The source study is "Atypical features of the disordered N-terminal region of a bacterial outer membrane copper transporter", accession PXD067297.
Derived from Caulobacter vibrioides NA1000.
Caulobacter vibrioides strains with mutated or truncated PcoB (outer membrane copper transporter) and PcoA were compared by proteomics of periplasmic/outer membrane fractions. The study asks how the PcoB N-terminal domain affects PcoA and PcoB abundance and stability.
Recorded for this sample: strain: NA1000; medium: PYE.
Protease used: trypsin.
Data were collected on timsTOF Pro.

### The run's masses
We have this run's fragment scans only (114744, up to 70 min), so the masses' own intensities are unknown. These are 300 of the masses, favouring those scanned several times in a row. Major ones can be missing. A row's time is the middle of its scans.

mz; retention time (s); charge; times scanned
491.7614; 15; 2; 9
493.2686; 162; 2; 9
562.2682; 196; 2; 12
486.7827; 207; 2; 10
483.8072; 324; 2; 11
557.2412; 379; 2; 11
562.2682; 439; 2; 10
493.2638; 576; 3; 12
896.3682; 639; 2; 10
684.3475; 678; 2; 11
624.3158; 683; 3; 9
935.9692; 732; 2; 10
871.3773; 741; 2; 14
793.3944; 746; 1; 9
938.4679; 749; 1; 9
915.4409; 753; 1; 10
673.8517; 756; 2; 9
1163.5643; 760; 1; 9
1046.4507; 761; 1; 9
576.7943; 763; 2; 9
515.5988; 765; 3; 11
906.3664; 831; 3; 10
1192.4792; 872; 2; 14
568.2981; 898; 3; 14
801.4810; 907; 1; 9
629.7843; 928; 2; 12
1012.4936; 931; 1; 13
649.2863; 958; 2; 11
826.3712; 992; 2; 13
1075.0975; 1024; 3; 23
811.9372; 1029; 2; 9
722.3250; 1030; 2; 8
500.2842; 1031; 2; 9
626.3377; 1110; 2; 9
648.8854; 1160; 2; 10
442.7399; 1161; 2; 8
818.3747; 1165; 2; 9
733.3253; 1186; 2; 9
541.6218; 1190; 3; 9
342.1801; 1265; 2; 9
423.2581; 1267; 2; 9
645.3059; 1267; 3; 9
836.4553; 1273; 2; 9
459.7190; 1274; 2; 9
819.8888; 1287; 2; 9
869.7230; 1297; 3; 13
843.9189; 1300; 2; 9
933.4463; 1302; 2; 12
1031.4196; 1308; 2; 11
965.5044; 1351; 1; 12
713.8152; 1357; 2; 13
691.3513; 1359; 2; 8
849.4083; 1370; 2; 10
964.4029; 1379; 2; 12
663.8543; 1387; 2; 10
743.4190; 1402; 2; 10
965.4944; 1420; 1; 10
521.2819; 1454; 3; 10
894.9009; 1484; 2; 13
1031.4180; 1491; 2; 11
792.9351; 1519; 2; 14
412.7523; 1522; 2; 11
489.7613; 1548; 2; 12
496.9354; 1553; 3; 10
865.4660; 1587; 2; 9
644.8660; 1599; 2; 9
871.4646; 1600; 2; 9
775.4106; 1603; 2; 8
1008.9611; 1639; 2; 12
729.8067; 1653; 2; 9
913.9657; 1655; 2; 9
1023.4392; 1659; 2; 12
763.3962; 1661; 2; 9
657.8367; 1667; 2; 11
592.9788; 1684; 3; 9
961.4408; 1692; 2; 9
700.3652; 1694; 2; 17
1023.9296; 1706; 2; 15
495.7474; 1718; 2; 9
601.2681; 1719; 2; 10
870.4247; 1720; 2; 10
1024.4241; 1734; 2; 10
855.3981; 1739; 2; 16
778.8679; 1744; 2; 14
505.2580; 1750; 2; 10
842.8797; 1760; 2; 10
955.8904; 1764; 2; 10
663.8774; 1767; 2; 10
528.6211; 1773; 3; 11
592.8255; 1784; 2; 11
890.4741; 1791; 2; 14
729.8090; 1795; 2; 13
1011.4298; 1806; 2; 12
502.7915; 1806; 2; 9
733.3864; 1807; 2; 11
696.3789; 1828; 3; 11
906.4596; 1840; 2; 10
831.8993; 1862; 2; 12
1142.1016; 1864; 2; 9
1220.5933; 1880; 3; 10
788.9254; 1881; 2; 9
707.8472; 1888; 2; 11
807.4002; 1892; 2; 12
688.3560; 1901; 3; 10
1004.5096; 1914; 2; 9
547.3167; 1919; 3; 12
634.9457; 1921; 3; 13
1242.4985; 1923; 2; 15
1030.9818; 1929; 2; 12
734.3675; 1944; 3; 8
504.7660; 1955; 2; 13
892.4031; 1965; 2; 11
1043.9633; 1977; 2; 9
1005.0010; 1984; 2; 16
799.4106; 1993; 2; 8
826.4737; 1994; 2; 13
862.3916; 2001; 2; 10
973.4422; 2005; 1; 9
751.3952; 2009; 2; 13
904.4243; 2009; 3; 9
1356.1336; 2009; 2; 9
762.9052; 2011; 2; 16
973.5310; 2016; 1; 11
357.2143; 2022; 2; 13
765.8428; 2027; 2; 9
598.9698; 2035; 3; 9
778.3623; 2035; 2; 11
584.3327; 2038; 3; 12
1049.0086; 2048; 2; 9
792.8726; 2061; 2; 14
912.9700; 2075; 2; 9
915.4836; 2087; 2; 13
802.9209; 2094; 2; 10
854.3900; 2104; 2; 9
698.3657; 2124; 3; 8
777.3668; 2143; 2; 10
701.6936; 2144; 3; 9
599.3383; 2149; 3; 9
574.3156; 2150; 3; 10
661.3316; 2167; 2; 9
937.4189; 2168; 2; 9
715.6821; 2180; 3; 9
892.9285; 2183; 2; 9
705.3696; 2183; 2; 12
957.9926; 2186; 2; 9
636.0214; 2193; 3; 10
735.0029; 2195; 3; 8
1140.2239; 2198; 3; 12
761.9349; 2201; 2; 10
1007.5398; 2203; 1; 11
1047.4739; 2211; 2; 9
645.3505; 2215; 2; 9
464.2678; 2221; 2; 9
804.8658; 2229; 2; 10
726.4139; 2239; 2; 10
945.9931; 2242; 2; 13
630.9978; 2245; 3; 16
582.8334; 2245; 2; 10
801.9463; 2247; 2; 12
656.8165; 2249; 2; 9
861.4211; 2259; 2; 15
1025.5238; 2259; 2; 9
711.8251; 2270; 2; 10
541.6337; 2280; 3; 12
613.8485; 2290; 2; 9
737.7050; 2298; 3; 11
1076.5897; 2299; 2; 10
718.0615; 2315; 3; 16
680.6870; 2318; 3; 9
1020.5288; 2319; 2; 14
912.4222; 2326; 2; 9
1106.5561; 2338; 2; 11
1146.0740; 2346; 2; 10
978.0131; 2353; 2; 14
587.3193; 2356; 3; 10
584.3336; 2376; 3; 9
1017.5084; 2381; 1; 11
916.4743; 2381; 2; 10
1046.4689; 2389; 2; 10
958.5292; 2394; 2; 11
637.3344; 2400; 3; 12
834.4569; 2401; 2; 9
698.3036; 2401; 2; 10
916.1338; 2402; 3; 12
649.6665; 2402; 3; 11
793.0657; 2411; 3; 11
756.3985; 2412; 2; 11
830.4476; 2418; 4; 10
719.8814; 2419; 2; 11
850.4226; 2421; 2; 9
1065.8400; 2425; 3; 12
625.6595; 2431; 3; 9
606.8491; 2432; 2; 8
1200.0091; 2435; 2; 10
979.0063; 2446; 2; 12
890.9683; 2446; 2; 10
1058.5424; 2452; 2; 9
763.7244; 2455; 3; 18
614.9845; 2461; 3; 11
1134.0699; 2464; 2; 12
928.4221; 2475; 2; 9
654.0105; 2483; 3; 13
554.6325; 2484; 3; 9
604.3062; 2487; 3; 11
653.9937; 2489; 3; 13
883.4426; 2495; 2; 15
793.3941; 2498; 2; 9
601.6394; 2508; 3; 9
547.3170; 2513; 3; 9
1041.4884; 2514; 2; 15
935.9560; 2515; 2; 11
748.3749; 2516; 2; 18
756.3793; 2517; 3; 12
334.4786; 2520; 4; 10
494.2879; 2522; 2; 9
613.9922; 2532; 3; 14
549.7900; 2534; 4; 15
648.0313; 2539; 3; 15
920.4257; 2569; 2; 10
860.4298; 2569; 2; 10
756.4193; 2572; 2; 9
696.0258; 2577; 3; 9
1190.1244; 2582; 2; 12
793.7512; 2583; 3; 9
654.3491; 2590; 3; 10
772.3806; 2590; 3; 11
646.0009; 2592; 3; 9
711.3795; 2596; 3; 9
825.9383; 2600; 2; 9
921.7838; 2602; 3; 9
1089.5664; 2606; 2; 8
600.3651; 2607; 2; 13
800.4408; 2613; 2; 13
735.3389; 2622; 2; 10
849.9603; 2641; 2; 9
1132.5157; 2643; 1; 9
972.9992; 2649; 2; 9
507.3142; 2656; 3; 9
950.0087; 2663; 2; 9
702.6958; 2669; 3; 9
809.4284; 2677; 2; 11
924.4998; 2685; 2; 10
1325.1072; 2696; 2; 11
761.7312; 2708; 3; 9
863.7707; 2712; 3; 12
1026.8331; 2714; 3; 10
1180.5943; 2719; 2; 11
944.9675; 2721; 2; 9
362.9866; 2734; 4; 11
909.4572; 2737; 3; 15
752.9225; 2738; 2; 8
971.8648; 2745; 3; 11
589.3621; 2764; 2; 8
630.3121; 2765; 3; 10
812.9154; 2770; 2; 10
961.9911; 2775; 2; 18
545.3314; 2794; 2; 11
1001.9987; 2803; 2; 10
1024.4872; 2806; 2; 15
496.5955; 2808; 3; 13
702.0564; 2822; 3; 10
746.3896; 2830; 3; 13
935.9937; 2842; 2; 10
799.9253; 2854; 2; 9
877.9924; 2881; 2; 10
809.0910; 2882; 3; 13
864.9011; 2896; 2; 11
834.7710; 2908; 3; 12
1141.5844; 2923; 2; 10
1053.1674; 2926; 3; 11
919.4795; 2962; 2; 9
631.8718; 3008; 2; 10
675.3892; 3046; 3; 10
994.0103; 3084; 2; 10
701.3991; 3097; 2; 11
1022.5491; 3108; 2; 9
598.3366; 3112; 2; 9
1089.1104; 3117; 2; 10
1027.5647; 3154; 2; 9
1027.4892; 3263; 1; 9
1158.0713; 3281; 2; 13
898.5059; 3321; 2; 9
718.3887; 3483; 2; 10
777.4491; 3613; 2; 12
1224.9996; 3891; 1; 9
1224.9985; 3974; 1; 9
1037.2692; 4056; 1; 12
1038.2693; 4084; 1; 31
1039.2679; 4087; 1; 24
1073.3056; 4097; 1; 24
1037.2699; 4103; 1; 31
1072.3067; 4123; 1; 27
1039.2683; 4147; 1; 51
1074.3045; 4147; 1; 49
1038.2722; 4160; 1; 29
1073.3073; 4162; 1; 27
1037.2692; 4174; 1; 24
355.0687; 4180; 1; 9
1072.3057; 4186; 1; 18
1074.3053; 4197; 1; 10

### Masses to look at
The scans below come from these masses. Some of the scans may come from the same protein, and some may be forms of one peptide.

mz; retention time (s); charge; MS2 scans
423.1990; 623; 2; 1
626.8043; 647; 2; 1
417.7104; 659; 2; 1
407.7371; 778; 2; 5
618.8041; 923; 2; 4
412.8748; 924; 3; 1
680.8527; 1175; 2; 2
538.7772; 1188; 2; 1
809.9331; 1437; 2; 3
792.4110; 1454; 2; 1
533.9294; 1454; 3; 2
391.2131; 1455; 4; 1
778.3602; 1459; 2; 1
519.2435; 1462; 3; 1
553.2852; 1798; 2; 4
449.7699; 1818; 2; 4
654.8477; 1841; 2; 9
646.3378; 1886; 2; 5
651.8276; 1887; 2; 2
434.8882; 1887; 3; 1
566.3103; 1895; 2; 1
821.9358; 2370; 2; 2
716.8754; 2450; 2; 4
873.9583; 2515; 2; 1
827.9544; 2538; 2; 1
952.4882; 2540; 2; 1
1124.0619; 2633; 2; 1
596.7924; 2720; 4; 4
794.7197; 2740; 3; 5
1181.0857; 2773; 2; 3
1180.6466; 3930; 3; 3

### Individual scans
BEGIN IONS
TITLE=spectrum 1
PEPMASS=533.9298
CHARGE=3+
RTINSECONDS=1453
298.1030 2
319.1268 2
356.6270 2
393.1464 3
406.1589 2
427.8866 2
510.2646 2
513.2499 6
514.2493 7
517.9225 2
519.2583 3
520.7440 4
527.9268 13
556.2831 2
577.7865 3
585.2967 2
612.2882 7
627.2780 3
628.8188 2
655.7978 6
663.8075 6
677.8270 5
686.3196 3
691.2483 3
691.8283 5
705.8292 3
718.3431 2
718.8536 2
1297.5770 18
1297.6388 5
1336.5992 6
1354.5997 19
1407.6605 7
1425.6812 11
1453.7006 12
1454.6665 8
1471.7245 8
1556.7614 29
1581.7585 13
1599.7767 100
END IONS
Possible peptides: unknown

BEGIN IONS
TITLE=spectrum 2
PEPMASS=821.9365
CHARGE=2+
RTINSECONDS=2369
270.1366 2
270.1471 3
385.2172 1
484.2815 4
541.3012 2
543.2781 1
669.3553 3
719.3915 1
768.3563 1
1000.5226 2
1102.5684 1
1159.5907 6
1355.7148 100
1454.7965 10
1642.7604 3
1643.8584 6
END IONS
Possible peptides:
#1 STVPVGTGDEVEAIIR, probability 90%
From: UDP-glucose 6-dehydrogenase (CCNA_02464, A0A0H3C951)
Peak identities: y10 = 1102.5684, y11 = 1159.5907, y13 = 1355.7148, y14 = 1454.7965, b5 = 484.2815, b6 = 541.3012, y10-NH3++ = 543.2781, y13-H2O++ = 669.3553, y14-NH3++ = 719.3915, b3-H2O = 270.1471

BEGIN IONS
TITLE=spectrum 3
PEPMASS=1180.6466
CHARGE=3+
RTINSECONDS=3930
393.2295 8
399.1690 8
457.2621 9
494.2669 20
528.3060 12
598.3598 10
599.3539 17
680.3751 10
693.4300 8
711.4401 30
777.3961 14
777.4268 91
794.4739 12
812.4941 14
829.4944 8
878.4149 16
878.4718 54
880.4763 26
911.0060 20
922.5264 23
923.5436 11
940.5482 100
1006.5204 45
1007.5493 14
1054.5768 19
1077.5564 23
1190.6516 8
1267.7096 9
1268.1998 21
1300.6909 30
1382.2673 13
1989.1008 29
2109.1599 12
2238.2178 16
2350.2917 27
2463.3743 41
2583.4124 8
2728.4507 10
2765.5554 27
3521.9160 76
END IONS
Possible peptides:
#1 VGAAVTVLTQPAIEASQAISVTELLAQTPSVTFAR, probability 90%
From: Vitamin B12 receptor (CCNA_01826, A0A0H3C7I0)
Peak identities: y3 = 393.2295, y4 = 494.2669, y6 = 680.3751, y7 = 777.4268, y8 = 878.4718, y9 = 1006.5204, y10 = 1077.5564, y11 = 1190.6516, y25++ = 1300.6909, y26 = 2728.4507, b7 = 598.3598, b8 = 711.4401, b9 = 812.4941, b10 = 940.5482, b24 = 2350.2917, b25 = 2463.3743, y19-H2O++ = 1007.5493, b8-H2O = 693.4300, b9-H2O = 794.4739, b10-H2O = 922.5264, b21-H2O = 1989.1008

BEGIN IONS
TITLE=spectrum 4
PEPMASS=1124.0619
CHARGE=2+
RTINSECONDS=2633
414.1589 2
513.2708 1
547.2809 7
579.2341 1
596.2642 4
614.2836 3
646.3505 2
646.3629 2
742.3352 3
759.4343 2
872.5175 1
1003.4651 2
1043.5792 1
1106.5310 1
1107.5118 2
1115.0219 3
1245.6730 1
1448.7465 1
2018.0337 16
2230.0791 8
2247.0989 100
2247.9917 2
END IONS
Possible peptides:
#1 NDPSSIQGGFNSGNLLVGDISR, probability 90%
From: Vitamin B12 receptor (CCNA_01826, A0A0H3C7I0)
Peak identities: y5 = 547.2809, y6 = 646.3505, y7 = 759.4343, y8 = 872.5175, y10 = 1043.5792, y14 = 1448.7465, y20 = 2018.0337, b4 = 414.1589, b6 = 614.2836, b7 = 742.3352, b6-H2O = 596.2642, prec = 2247.0989

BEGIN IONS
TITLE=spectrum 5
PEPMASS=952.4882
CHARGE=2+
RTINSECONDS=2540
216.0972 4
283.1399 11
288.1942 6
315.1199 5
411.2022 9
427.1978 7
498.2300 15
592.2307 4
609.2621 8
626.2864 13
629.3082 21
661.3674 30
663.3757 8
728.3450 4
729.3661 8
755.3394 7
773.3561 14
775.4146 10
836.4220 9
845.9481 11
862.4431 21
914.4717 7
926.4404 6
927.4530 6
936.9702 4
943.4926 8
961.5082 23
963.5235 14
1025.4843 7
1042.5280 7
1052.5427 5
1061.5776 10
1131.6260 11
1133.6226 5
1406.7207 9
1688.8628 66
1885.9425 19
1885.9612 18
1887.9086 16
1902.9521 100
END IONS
Possible peptides:
#1 TNPNAQFAVVSNPEFLR, probability 99%
From: UDP-glucose 6-dehydrogenase (CCNA_02464, A0A0H3C951)
Peak identities: y5 = 661.3674, y6 = 775.4146, y7 = 862.4431, y8 = 961.5082, y10 = 1131.6260, y12 = 1406.7207, y15 = 1688.8628, b2 = 216.0972, b4 = 427.1978, b5 = 498.2300, b6 = 626.2864, b7 = 773.3561, b10 = 1042.5280, y15-NH3++ = 836.4220, b6-NH3 = 609.2621, b7-H2O = 755.3394, b9-NH3 = 926.4404, prec-H2O++ = 943.4926, int PNA = 283.1399

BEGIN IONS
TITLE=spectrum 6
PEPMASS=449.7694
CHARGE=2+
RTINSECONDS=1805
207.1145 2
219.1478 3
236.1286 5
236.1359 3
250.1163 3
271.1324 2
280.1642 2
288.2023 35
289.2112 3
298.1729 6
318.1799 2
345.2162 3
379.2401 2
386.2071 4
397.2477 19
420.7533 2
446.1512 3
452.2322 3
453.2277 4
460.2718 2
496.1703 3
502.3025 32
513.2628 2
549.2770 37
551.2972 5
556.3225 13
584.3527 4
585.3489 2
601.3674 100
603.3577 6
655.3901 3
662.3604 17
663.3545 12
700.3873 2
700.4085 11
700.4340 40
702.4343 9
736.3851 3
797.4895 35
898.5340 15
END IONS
Possible peptides:
#1 TPVVVDLR, probability 99%
From: UDP-glucose 6-dehydrogenase (CCNA_02464, A0A0H3C951)
Peak identities: y2 = 288.2023, y4 = 502.3025, y5 = 601.3674, y6 = 700.4340, y7 = 797.4895, b3 = 298.1729, b4 = 397.2477, y3-NH3 = 386.2071, b3-H2O = 280.1642, b4-H2O = 379.2401, prec = 898.5340

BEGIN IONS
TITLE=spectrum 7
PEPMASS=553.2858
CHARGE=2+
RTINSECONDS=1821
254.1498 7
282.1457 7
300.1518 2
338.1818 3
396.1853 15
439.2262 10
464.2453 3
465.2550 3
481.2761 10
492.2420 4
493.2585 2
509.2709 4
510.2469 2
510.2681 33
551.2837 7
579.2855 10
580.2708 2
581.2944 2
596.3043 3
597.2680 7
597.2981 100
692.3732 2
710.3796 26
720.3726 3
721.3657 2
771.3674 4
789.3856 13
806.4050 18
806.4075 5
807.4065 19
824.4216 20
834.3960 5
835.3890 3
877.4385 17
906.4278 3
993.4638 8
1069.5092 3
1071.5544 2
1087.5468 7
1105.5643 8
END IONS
Possible peptides:
#1 N[-17.0265]LANLSATYR, probability 70%
From: a variant or close relative of Vitamin B12 receptor (CCNA_01826, A0A0H3C7I0), if the peptide is right
Peak identities: y2 = 338.1818, y3 = 439.2262, y4 = 510.2681, y5 = 597.2981, y6 = 710.3796, y7 = 824.4216, b3 = 282.1457, b4 = 396.1853, b5 = 509.2709, b6 = 596.3043, y5-NH3 = 580.2708, y6-H2O = 692.3732, y7-H2O = 806.4075, y7-NH3 = 807.4065, y8-H2O = 877.4385, b5-NH3 = 492.2420, b6-NH3 = 579.2855, a3 = 254.1498, a5 = 481.2761, prec = 1105.5643

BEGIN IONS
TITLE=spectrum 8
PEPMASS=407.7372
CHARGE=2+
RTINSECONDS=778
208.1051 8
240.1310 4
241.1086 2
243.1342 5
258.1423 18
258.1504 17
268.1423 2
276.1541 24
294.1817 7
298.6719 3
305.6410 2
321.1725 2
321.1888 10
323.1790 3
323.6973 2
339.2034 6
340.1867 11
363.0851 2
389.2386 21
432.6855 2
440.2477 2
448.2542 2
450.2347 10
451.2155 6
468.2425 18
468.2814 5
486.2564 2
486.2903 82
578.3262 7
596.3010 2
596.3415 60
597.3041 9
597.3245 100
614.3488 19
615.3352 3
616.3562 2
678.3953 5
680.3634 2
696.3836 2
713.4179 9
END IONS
Possible peptides:
#1 TVQPIEK, probability 99%
From: Vitamin B12 receptor (CCNA_01826, A0A0H3C7I0)
Peak identities: y2 = 276.1541, y3 = 389.2386, y4 = 486.2903, y5 = 614.3488, y6 = 713.4179, y2-H2O = 258.1423, y4-H2O = 468.2814, y5-H2O = 596.3415, y5-NH3 = 597.3245, y5-H2O++ = 298.6719, y6-NH3 = 696.3836, int IE = 243.1342, int QPI = 339.2034, int PIE = 340.1867, int QPIE = 468.2425

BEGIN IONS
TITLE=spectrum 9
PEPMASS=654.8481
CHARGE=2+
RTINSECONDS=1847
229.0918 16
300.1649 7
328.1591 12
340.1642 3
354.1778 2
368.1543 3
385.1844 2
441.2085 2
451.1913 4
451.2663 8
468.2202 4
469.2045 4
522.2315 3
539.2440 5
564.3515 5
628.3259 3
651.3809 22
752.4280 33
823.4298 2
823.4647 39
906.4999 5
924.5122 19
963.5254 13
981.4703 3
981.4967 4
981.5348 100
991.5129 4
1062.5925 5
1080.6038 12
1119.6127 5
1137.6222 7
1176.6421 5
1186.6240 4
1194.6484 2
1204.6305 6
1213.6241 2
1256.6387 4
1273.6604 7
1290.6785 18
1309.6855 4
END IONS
Possible peptides:
#1 NGGVGTATSLYIR, probability 99%
From: Vitamin B12 receptor (CCNA_01826, A0A0H3C7I0)
Peak identities: y3 = 451.2663, y4 = 564.3515, y5 = 651.3809, y6 = 752.4280, y7 = 823.4647, y8 = 924.5122, y9 = 981.5348, y10 = 1080.6038, y11 = 1137.6222, y12 = 1194.6484, b3 = 229.0918, b4 = 328.1591, b5 = 385.1844, y8-H2O = 906.4999, y9-H2O = 963.5254, y10-H2O = 1062.5925, y11-H2O = 1119.6127, y12-H2O = 1176.6421, b5-NH3 = 368.1543, b6-H2O = 468.2202, b6-NH3 = 469.2045, a4 = 300.1649

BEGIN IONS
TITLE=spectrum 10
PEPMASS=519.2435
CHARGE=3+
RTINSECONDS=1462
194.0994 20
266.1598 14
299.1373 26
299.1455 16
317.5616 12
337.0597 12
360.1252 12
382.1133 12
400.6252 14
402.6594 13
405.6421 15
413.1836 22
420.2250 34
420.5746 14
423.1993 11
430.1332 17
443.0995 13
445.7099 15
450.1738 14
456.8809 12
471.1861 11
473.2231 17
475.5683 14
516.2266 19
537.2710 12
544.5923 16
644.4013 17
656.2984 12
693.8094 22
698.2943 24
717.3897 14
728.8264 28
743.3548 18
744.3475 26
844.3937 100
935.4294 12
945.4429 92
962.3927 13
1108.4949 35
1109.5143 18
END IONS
Possible peptides:
#1 VAGGYYTTDGFS[-18.0106]AHK, probability 15%
#2 VAGGYYTTD[-18.0106]GFSAHK, probability 15%
Too few site-determining ions to place the modification firmly.
From: Vitamin B12 receptor (CCNA_01826, A0A0H3C7I0), if the peptide is right
Peak identities, assuming the first: y7 = 743.3548, y8 = 844.3937, y9 = 945.4429, y9++ = 473.2231, y10 = 1108.4949, y14++ = 728.8264, y2-H2O = 266.1598

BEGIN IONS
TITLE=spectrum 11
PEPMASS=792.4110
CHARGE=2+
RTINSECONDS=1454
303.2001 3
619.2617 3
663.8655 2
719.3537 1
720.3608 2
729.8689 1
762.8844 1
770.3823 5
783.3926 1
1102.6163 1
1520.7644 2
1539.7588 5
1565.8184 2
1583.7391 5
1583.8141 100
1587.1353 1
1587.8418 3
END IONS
Possible peptides:
#1 GAESHHTVVLIDGVK with a sodium ion in place of a proton (+21.982 Da) (unlocalised), probability 40%
From: Vitamin B12 receptor (CCNA_01826, A0A0H3C7I0), if the peptide is right
Peak identities: y3 = 303.2001, y10 = 1102.6163, y12++ = 663.8655, b6 = 619.2617, b14++ = 719.3537, prec-H2O++ = 783.3926, prec = 1583.8141

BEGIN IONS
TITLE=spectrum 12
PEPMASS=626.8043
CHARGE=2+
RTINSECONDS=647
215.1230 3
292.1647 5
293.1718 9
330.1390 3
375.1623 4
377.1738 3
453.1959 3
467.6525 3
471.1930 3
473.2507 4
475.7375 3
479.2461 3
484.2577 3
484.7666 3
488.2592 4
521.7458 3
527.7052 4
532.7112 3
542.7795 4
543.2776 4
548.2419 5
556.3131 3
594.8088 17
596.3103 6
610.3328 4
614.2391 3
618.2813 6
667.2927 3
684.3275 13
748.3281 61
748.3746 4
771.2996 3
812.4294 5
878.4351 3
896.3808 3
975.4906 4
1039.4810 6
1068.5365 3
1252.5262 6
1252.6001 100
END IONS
Possible peptides:
#1 NVYKPAEM[+15.9949]ER, probability 60%
From: UDP-glucose 6-dehydrogenase (CCNA_02464, A0A0H3C951), if the peptide is right
Peak identities: y6 = 748.3281, y8 = 1039.4810, y6-CH4SO = 684.3275, y7-CH4SO = 812.4294, y8-CH4SO = 975.4906, b4-NH3 = 488.2592, prec-NH3++ = 618.2813, prec = 1252.6001

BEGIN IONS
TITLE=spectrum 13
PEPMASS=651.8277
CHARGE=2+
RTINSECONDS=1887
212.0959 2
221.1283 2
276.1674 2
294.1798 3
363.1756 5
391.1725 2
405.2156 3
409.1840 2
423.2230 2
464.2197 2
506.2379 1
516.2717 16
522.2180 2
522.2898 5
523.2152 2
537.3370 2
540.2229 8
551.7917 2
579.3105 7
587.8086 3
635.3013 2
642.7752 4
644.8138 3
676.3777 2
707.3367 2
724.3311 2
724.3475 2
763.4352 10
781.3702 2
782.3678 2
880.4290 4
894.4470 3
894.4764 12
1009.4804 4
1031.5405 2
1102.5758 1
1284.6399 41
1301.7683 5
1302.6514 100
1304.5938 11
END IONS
Possible peptides:
#1 EAAHMLAGVEFK, probability 99%
From: UDP-glucose 6-dehydrogenase (CCNA_02464, A0A0H3C951)
Peak identities: y2 = 294.1798, y3 = 423.2230, y4 = 522.2898, y5 = 579.3105, y7 = 763.4352, y8 = 894.4764, y9 = 1031.5405, y9++ = 516.2717, y10 = 1102.5758, y10++ = 551.7917, b4 = 409.1840, b5 = 540.2229, b7 = 724.3475, b8 = 781.3702, b9 = 880.4290, b10 = 1009.4804, y3-H2O = 405.2156, b4-H2O = 391.1725, b5-H2O = 522.2180, b6-H2O = 635.3013, prec = 1302.6514

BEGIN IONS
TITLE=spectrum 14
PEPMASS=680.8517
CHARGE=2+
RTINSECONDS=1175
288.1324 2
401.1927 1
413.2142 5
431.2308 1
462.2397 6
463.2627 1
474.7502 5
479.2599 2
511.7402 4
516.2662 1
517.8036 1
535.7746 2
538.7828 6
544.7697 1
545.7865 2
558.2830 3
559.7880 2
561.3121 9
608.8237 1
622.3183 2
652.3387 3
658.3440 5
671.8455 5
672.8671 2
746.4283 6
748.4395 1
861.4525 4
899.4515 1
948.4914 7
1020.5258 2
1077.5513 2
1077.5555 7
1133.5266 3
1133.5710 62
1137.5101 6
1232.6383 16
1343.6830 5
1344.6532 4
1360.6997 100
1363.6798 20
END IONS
Possible peptides:
#1 GAVGGASDK[+57.0215]VTWR, probability 90%
From: Vitamin B12 receptor (CCNA_01826, A0A0H3C7I0)
Peak identities: y3 = 462.2397, y4 = 561.3121, y5 = 746.4283, y6 = 861.4525, y6++ = 431.2308, y7 = 948.4914, y7++ = 474.7502, y9++ = 538.7828, y10 = 1133.5710, y11 = 1232.6383, y12++ = 652.3387, b6 = 413.2142, b10 = 899.4515, y10-H2O++ = 558.2830, prec-H2O++ = 671.8455, prec = 1360.6997, int TW = 288.1324

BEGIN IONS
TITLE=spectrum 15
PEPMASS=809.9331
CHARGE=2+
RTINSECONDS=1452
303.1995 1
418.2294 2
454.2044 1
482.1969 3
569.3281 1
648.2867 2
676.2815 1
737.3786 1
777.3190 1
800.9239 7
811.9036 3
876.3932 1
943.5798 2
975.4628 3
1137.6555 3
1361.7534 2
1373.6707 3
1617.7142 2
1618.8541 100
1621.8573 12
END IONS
Possible peptides:
#1 GAESHH[+57.0215]TVVLIDGVK, probability 90%
From: Vitamin B12 receptor (CCNA_01826, A0A0H3C7I0)
Peak identities: y3 = 303.1995, y4 = 418.2294, y9 = 943.5798, y10 = 1137.6555, y10++ = 569.3281, y12 = 1361.7534, b5 = 482.1969, b6 = 676.2815, b7 = 777.3190, b8 = 876.3932, b9 = 975.4628, b13 = 1373.6707, y13-NH3++ = 737.3786, a5 = 454.2044, a6 = 648.2867, prec-H2O++ = 800.9239, prec = 1618.8541

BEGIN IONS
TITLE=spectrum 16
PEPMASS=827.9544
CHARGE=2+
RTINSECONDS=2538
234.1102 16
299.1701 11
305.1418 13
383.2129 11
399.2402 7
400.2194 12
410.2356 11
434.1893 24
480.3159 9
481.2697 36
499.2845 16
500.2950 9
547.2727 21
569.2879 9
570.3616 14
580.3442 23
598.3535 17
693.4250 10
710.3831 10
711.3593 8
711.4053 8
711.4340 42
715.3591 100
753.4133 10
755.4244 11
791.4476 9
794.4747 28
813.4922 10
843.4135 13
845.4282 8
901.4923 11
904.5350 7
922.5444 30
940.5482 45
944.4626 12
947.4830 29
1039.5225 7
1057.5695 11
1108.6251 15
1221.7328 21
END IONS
Relative to scan 3, this peptide measures about 1885.02 Da lighter. Shared peaks include that scan's b7, b8 and b10. Shifted by that mass: that scan's y26 to 843.4135 (y8 here).
Possible peptides:
#1 VGAAVTVLTQPAIEASQ, probability 99%
From: Vitamin B12 receptor (CCNA_01826, A0A0H3C7I0)
Peak identities: y2 = 234.1102, y3 = 305.1418, y4 = 434.1893, y5 = 547.2727, y7 = 715.3591, y8 = 843.4135, y9 = 944.4626, y10 = 1057.5695, b4 = 299.1701, b6 = 499.2845, b7 = 598.3535, b8 = 711.4340, b10 = 940.5482, b12 = 1108.6251, b13 = 1221.7328, y10-H2O = 1039.5225, b6-H2O = 481.2697, b7-H2O = 580.3442, b8-H2O = 693.4250, b9-H2O = 794.4747, b10-H2O = 922.5444, a7 = 570.3616, int QPAI = 410.2356, int PAIEAS = 569.2879

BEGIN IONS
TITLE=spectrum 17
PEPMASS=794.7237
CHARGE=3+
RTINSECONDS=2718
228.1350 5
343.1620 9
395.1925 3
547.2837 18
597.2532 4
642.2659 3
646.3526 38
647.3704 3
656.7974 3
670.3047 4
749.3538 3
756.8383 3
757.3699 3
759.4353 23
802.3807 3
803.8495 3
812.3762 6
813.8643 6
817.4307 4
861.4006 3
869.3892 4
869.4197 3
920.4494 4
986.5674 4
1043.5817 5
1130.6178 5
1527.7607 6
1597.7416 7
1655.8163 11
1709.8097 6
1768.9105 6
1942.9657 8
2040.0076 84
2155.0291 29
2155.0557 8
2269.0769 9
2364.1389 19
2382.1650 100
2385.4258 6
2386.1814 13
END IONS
Possible peptides: none found

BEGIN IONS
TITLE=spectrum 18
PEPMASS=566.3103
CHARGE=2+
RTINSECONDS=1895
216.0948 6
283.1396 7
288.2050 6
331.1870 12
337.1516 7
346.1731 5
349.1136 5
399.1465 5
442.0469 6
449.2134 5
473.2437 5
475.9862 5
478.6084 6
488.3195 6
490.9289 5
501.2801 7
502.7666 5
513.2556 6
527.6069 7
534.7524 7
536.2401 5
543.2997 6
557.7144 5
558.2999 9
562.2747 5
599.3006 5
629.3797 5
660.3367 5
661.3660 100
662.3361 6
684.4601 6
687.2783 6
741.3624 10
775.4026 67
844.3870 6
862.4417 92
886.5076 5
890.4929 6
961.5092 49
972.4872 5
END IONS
Against scan 5, the neutral mass is about 772.36 Da lighter. Recurring here: that scan's y5, y6, y7 and y8.
Possible peptides:
#1 AVVSNPEFLR, probability 99%
From: UDP-glucose 6-dehydrogenase (CCNA_02464, A0A0H3C951)
Peak identities: y2 = 288.2050, y5 = 661.3660, y5++ = 331.1870, y6 = 775.4026, y7 = 862.4417, y8 = 961.5092

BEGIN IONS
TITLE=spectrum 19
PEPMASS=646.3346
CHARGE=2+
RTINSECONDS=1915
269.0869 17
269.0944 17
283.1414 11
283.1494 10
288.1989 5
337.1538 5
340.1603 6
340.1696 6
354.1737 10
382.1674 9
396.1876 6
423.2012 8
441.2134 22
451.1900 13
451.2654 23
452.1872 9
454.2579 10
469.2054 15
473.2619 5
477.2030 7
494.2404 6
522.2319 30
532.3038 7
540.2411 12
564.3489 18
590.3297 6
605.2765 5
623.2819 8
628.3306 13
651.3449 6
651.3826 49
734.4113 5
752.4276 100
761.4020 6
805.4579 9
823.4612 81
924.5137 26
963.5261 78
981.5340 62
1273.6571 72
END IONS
Compared with scan 9, the neutral mass is about 17.03 Da lighter. Shared peaks include scan 9's y3, y4, y5, y6, y7, y8 and y9.
Possible peptides:
#1 N[-17.0265]GGVGTATSLYIR, probability 70%
From: Vitamin B12 receptor (CCNA_01826, A0A0H3C7I0), if the peptide is right
Peak identities: y2 = 288.1989, y3 = 451.2654, y4 = 564.3489, y5 = 651.3826, y6 = 752.4276, y7 = 823.4612, y8 = 924.5137, y9 = 981.5340, b6 = 469.2054, b7 = 540.2411, y6-H2O = 734.4113, y7-H2O = 805.4579, y9-H2O = 963.5261, b6-H2O = 451.1900, b7-H2O = 522.2319, b8-H2O = 623.2819

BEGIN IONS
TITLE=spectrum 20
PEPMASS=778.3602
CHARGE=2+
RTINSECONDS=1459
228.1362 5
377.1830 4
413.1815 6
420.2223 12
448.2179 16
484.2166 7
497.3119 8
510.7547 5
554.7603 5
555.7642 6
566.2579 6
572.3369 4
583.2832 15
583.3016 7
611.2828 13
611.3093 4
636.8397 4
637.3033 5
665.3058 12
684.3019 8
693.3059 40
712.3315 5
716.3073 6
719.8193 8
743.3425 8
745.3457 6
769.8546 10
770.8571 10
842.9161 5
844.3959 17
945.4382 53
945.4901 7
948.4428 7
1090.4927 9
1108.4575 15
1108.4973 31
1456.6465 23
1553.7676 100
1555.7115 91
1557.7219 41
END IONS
Possible peptides:
#1 VAGGYYTTDGFS[-18.0106]AHK, probability 40%
#2 VAGGYYTTD[-18.0106]GFSAHK, probability 40%
#3 VAGGYYTT[-18.0106]DGFSAHK, probability 10%
Too few site-determining ions to place the modification firmly.
From: Vitamin B12 receptor (CCNA_01826, A0A0H3C7I0)
Peak identities, assuming the first: y7 = 743.3425, y8 = 844.3959, y9 = 945.4382, y10 = 1108.4973, y10++ = 554.7603, y13++ = 693.3059, y14 = 1456.6465, b3 = 228.1362, b5 = 448.2179, b6 = 611.2828, b7 = 712.3315, y10-H2O = 1090.4927, y13-H2O++ = 684.3019, y14-H2O++ = 719.8193, a5 = 420.2223, a6 = 583.2832, prec-NH3++ = 769.8546, prec = 1555.7115

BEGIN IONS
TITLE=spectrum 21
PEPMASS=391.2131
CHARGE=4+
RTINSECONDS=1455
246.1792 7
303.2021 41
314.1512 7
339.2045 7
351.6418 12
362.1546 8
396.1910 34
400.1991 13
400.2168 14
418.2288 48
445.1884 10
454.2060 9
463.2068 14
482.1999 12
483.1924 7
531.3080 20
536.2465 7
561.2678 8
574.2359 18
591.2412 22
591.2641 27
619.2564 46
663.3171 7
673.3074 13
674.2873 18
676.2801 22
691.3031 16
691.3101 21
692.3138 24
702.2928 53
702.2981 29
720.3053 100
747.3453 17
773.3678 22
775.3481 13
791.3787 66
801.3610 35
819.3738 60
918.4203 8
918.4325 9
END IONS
Compared with scan 15, this peptide measures about 57.03 Da lighter. Recurring here: scan 15's b5, y3 and y4. Moved by the same mass: scan 15's b6 to 619.2564, b7 to 720.3053, b8 to 819.3738, b9 to 918.4325.
Possible peptides:
#1 GAESHHTVVLIDGVK, probability 99%
From: Vitamin B12 receptor (CCNA_01826, A0A0H3C7I0)
Peak identities: y2 = 246.1792, y3 = 303.2021, y4 = 418.2288, y5 = 531.3080, b5 = 482.1999, b6 = 619.2564, b7 = 720.3053, b8 = 819.3738, b9 = 918.4325, y4-H2O = 400.2168, b7-H2O = 702.2928, b8-H2O = 801.3610, a5 = 454.2060, a6 = 591.2641, a7 = 692.3138, a8 = 791.3787, int SHH = 362.1546, int SHHT = 463.2068

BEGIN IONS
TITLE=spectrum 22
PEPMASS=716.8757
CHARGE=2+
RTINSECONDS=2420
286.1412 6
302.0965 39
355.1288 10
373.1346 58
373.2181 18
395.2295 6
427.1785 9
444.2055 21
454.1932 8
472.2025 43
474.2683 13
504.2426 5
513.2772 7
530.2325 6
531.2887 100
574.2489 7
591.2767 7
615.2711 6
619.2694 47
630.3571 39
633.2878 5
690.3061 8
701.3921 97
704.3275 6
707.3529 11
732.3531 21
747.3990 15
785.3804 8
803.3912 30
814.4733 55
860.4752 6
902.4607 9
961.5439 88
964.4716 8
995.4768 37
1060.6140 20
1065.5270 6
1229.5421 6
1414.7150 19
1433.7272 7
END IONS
Possible peptides:
#1 DADAVFIAVGTPTR, probability 99%
From: UDP-glucose 6-dehydrogenase (CCNA_02464, A0A0H3C951)
Peak identities: y3 = 373.2181, y4 = 474.2683, y5 = 531.2887, y6 = 630.3571, y7 = 701.3921, y8 = 814.4733, y9 = 961.5439, y10 = 1060.6140, b3 = 302.0965, b4 = 373.1346, b5 = 472.2025, b6 = 619.2694, b7 = 732.3531, b8 = 803.3912, b9 = 902.4607, y5-H2O = 513.2772, b5-H2O = 454.1932, b8-H2O = 785.3804, a5 = 444.2055, a6 = 591.2767, int DAV = 286.1412

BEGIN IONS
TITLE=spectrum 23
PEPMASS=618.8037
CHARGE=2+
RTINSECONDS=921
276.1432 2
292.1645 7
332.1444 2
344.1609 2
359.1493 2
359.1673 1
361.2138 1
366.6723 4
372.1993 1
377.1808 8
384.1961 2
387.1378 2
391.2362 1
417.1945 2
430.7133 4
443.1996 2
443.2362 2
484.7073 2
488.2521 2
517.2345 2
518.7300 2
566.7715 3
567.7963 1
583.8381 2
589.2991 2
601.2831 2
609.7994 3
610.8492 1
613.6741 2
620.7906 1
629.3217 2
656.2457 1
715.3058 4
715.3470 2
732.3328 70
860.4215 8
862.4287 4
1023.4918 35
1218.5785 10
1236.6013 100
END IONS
Possible peptides:
#1 NVYKPAEMER, probability 90%
From: UDP-glucose 6-dehydrogenase (CCNA_02464, A0A0H3C951)
Peak identities: y6 = 732.3328, y6++ = 366.6723, y7 = 860.4215, y7++ = 430.7133, y8 = 1023.4918, b3 = 377.1808, y3-H2O = 417.1945, y6-NH3 = 715.3058, b3-H2O = 359.1673, b4-NH3 = 488.2521, prec-H2O++ = 609.7994, prec = 1236.6013, int YK = 292.1645, int VYK = 391.2362

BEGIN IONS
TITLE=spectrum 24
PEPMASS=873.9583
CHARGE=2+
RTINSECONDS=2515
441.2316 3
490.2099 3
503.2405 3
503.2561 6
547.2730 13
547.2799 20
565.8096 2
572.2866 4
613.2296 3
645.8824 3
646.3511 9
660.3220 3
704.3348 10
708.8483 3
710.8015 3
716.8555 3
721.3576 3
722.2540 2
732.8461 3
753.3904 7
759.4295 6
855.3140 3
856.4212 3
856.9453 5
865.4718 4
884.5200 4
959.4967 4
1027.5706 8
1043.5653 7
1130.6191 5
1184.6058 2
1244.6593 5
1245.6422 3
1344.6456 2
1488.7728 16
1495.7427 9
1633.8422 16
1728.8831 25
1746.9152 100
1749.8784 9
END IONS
Compared with scan 4, this peptide measures about 500.21 Da lighter. Shared peaks include that scan's y5, y6, y7 and y10.
Possible peptides:
#1 IQGGFNSGNLLVGDISR, probability 99%
From: Vitamin B12 receptor (CCNA_01826, A0A0H3C7I0)
Peak identities: y5 = 547.2799, y6 = 646.3511, y7 = 759.4295, y10 = 1043.5653, y11 = 1130.6191, y11++ = 565.8096, y12 = 1244.6593, y15++ = 753.3904, y16 = 1633.8422, b5 = 503.2561, b7 = 704.3348, y15-NH3 = 1488.7728, prec = 1746.9152

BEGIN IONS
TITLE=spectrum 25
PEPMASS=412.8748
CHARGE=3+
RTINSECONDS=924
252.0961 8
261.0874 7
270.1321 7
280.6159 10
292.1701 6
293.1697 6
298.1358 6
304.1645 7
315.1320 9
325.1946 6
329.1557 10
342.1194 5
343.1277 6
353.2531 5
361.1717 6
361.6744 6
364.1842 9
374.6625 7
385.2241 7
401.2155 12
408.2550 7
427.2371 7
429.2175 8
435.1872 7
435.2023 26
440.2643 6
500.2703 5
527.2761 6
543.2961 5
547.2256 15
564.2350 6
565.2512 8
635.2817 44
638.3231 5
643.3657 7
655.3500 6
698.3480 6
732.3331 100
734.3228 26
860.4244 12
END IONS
Possible peptides:
#1 NVYKPAEMER, probability 99%
From: UDP-glucose 6-dehydrogenase (CCNA_02464, A0A0H3C951)
Peak identities: y2 = 304.1645, y3 = 435.2023, y4 = 564.2350, y5 = 635.2817, y6 = 732.3331, y7 = 860.4244, y4-NH3 = 547.2256, b6-H2O = 655.3500

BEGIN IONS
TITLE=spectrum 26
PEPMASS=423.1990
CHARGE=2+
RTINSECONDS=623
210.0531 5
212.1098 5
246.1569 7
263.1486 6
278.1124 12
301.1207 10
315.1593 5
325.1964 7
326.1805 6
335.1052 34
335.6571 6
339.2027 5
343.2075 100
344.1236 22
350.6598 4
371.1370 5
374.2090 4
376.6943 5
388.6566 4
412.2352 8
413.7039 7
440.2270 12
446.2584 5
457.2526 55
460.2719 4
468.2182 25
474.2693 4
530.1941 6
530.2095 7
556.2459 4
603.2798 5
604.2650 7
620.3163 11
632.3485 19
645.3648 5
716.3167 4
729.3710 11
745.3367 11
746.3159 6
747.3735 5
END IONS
Possible peptides:
#1 [-17.0265]-QNYNPAR, probability 99%
From: a variant or close relative of Vitamin B12 receptor (CCNA_01826, A0A0H3C7I0)
Peak identities: y2 = 246.1569, y3 = 343.2075, y4 = 457.2526, y5 = 620.3163, y3-H2O = 325.1964, y3-NH3 = 326.1805, y4-NH3 = 440.2270, y5-NH3 = 603.2798, b3-H2O = 371.1370, int NY = 278.1124

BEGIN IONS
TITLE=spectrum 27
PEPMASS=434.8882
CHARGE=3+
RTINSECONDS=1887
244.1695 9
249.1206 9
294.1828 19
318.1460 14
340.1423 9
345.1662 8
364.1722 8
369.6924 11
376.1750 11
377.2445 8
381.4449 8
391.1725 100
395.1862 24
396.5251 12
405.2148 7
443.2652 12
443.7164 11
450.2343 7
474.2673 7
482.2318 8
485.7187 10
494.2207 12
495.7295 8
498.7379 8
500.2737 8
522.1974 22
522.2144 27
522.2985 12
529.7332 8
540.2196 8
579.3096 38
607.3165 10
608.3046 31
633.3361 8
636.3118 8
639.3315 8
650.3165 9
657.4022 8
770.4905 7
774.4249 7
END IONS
The same neutral mass as scan 13, in a different charge state and at about the same time. The peaks in common include that scan's b5, y2, y4 and y5.
Possible peptides:
#1 EAAHMLAGVEFK, probability 90%
From: UDP-glucose 6-dehydrogenase (CCNA_02464, A0A0H3C951)
Peak identities: y2 = 294.1828, y4 = 522.2985, y5 = 579.3096, b5 = 540.2196, y3-H2O = 405.2148, y6-NH3 = 633.3361, b4-H2O = 391.1725, b5-H2O = 522.2144, b6-H2O++ = 318.1460, int AHM = 340.1423

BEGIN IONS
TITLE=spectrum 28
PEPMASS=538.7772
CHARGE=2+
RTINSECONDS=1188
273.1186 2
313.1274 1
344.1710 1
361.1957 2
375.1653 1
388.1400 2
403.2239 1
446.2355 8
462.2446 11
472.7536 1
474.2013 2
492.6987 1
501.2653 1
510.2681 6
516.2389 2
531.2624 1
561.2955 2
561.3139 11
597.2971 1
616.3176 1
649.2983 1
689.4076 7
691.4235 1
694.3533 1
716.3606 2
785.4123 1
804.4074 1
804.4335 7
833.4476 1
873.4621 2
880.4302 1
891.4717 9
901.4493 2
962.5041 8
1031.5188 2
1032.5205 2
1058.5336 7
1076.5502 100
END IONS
Against scan 14, the neutral mass is about 284.15 Da lighter. Shared peaks include that scan's y3 and y4. Moved by the same mass, divided by the ion's charge: that scan's y12++ to 510.2681 (y9++ here).
Possible peptides:
#1 GGASDKVTWR, probability 99%
From: Vitamin B12 receptor (CCNA_01826, A0A0H3C7I0)
Peak identities: y2 = 361.1957, y3 = 462.2446, y4 = 561.3139, y5 = 689.4076, y6 = 804.4335, y7 = 891.4717, y7++ = 446.2355, y8 = 962.5041, y9++ = 510.2681, b4 = 273.1186, b5 = 388.1400, b6 = 516.2389, b8 = 716.3606, y2-NH3 = 344.1710, y7-H2O = 873.4621, y8-H2O++ = 472.7536, y9-H2O++ = 501.2653, b7-H2O = 597.2971, prec = 1076.5502

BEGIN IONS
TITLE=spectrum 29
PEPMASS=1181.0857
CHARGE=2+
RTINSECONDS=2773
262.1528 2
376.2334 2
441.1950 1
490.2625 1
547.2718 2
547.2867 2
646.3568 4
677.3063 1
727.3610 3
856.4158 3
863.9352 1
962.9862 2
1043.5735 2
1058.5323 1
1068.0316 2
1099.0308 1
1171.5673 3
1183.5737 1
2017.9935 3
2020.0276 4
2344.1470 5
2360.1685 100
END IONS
Possible peptides:
#1 LNDPSSIQ[+0.9840]GGFNSGNLLVGDISR, probability 45%
#2 LN[+0.9840]DPSSIQGGFNSGNLLVGDISR, probability 30%
#3 LNDPSSIQGGFN[+0.9840]SGNLLVGDISR, probability 5%
Too few site-determining ions to place the modification firmly.
From: Vitamin B12 receptor (CCNA_01826, A0A0H3C7I0)
Peak identities, assuming the first: y2 = 262.1528, y4 = 490.2625, y5 = 547.2867, y6 = 646.3568, y10 = 1043.5735, b7 = 727.3610, b8 = 856.4158, y21-H2O++ = 1058.5323

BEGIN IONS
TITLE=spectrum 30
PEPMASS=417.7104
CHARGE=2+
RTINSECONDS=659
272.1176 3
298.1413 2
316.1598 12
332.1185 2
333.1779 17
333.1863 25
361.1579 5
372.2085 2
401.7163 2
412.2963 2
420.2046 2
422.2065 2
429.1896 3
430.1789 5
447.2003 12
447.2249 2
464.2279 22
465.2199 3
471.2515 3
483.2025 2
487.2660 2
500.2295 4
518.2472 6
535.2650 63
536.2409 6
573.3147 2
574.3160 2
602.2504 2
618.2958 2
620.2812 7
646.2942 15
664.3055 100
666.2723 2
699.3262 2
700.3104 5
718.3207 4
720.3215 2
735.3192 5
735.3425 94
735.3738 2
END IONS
Possible peptides:
#1 VAEAMGTR, probability 99%
From: UDP-glucose 6-dehydrogenase (CCNA_02464, A0A0H3C951)
Peak identities: y3 = 333.1863, y4 = 464.2279, y5 = 535.2650, y6 = 664.3055, y7 = 735.3425, y3-NH3 = 316.1598, y4-NH3 = 447.2003, y6-H2O = 646.2942, y7-NH3 = 718.3207

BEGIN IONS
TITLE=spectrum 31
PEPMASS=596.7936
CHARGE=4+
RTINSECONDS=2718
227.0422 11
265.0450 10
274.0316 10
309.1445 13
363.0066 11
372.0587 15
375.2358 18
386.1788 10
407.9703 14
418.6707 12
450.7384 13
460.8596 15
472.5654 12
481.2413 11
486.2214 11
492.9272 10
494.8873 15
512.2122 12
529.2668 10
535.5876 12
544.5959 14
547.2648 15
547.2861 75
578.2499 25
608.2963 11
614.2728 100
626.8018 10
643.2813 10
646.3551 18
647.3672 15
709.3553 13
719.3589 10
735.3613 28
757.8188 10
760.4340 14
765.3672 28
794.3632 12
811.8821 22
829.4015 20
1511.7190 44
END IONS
Possible peptides: not identified

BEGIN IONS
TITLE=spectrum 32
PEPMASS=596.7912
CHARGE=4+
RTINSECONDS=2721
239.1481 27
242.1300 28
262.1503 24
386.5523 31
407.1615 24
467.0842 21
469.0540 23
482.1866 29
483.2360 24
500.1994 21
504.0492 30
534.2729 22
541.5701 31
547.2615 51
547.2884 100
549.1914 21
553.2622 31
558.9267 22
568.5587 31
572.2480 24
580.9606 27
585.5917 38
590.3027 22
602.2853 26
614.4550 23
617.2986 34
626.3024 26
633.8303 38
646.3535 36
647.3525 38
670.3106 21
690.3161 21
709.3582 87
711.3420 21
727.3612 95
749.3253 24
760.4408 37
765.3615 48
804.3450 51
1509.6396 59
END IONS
Possible peptides:
#1 LNDPSSIQGGFNSGNLLVGDISR plus an aluminium ion in place of three protons (+23.958 Da), site not determined, probability 40%
From: Vitamin B12 receptor (CCNA_01826, A0A0H3C7I0), if the peptide is right
Peak identities: y2 = 262.1503, y6 = 670.3106, y10++ = 534.2729, y15++ = 765.3615, b7 = 727.3612, y12-NH3++ = 626.3024

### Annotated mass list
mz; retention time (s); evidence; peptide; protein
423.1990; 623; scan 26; [-17.0265]-QNYNPAR; a variant or close relative of Vitamin B12 receptor (A0A0H3C7I0)
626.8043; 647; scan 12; NVYKPAEM[+15.9949]ER (uncertain); UDP-glucose 6-dehydrogenase (A0A0H3C951), if the peptide is right
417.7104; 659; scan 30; VAEAMGTR; UDP-glucose 6-dehydrogenase (A0A0H3C951)
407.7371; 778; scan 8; TVQPIEK; Vitamin B12 receptor (A0A0H3C7I0)
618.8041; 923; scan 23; NVYKPAEMER; UDP-glucose 6-dehydrogenase (A0A0H3C951)
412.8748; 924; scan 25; NVYKPAEMER; UDP-glucose 6-dehydrogenase (A0A0H3C951)
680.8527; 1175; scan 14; GAVGGASDK[+57.0215]VTWR; Vitamin B12 receptor (A0A0H3C7I0)
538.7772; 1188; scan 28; GGASDKVTWR; Vitamin B12 receptor (A0A0H3C7I0)
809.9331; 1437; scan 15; GAESHH[+57.0215]TVVLIDGVK; Vitamin B12 receptor (A0A0H3C7I0)
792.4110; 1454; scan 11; GAESHHTVVLIDGVK with a sodium ion in place of a proton (+21.982 Da); the site is not settled (only a guess); Vitamin B12 receptor (A0A0H3C7I0), if the peptide is right
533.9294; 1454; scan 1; unlabelled; -
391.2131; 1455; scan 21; GAESHHTVVLIDGVK; Vitamin B12 receptor (A0A0H3C7I0)
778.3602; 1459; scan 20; VAGGYYTTDGFS[-18.0106]AHK (site uncertain); Vitamin B12 receptor (A0A0H3C7I0)
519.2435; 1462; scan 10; VAGGYYTTDGFS[-18.0106]AHK (only a guess); Vitamin B12 receptor (A0A0H3C7I0), if the peptide is right
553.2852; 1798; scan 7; N[-17.0265]LANLSATYR (uncertain); a variant or close relative of Vitamin B12 receptor (A0A0H3C7I0), if the peptide is right
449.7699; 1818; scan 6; TPVVVDLR; UDP-glucose 6-dehydrogenase (A0A0H3C951)
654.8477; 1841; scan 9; NGGVGTATSLYIR; Vitamin B12 receptor (A0A0H3C7I0)
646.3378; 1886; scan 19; N[-17.0265]GGVGTATSLYIR (uncertain); Vitamin B12 receptor (A0A0H3C7I0), if the peptide is right
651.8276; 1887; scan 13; EAAHMLAGVEFK; UDP-glucose 6-dehydrogenase (A0A0H3C951)
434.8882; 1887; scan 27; EAAHMLAGVEFK; UDP-glucose 6-dehydrogenase (A0A0H3C951)
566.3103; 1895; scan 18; AVVSNPEFLR; UDP-glucose 6-dehydrogenase (A0A0H3C951)
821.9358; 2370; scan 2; STVPVGTGDEVEAIIR; UDP-glucose 6-dehydrogenase (A0A0H3C951)
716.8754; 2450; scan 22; DADAVFIAVGTPTR; UDP-glucose 6-dehydrogenase (A0A0H3C951)
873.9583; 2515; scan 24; IQGGFNSGNLLVGDISR; Vitamin B12 receptor (A0A0H3C7I0)
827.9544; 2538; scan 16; VGAAVTVLTQPAIEASQ; Vitamin B12 receptor (A0A0H3C7I0)
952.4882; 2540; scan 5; TNPNAQFAVVSNPEFLR; UDP-glucose 6-dehydrogenase (A0A0H3C951)
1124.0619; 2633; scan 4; NDPSSIQGGFNSGNLLVGDISR; Vitamin B12 receptor (A0A0H3C7I0)
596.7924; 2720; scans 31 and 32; LNDPSSIQGGFNSGNLLVGDISR, carrying an aluminium ion in place of three protons (+23.958 Da) at an undetermined site (only a guess); Vitamin B12 receptor (A0A0H3C7I0), if the peptide is right
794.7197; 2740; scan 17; unlabelled; -
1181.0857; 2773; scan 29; LNDPSSIQ[+0.9840]GGFNSGNLLVGDISR (site uncertain); Vitamin B12 receptor (A0A0H3C7I0)
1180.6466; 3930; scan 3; VGAAVTVLTQPAIEASQAISVTELLAQTPSVTFAR; Vitamin B12 receptor (A0A0H3C7I0)

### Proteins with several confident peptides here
- Scans 2, 5, 6, 13, 18, 22, 23, 25, 27 and 30: 8 peptides of UDP-glucose 6-dehydrogenase (CCNA_02464, A0A0H3C951). These scans cover residues 76-89, 121-136, 138-154, 303-310, 360-371 and 407-424 of its 435 residues. Scan 12 may belong here too.
- Scans 3, 4, 8, 9, 14, 15, 16, 20, 21, 24, 26, 28 and 29: 12 peptides of Vitamin B12 receptor (CCNA_01826, A0A0H3C7I0) or of its close relatives. Scans 7, 10, 11, 19 and 32 may belong here too.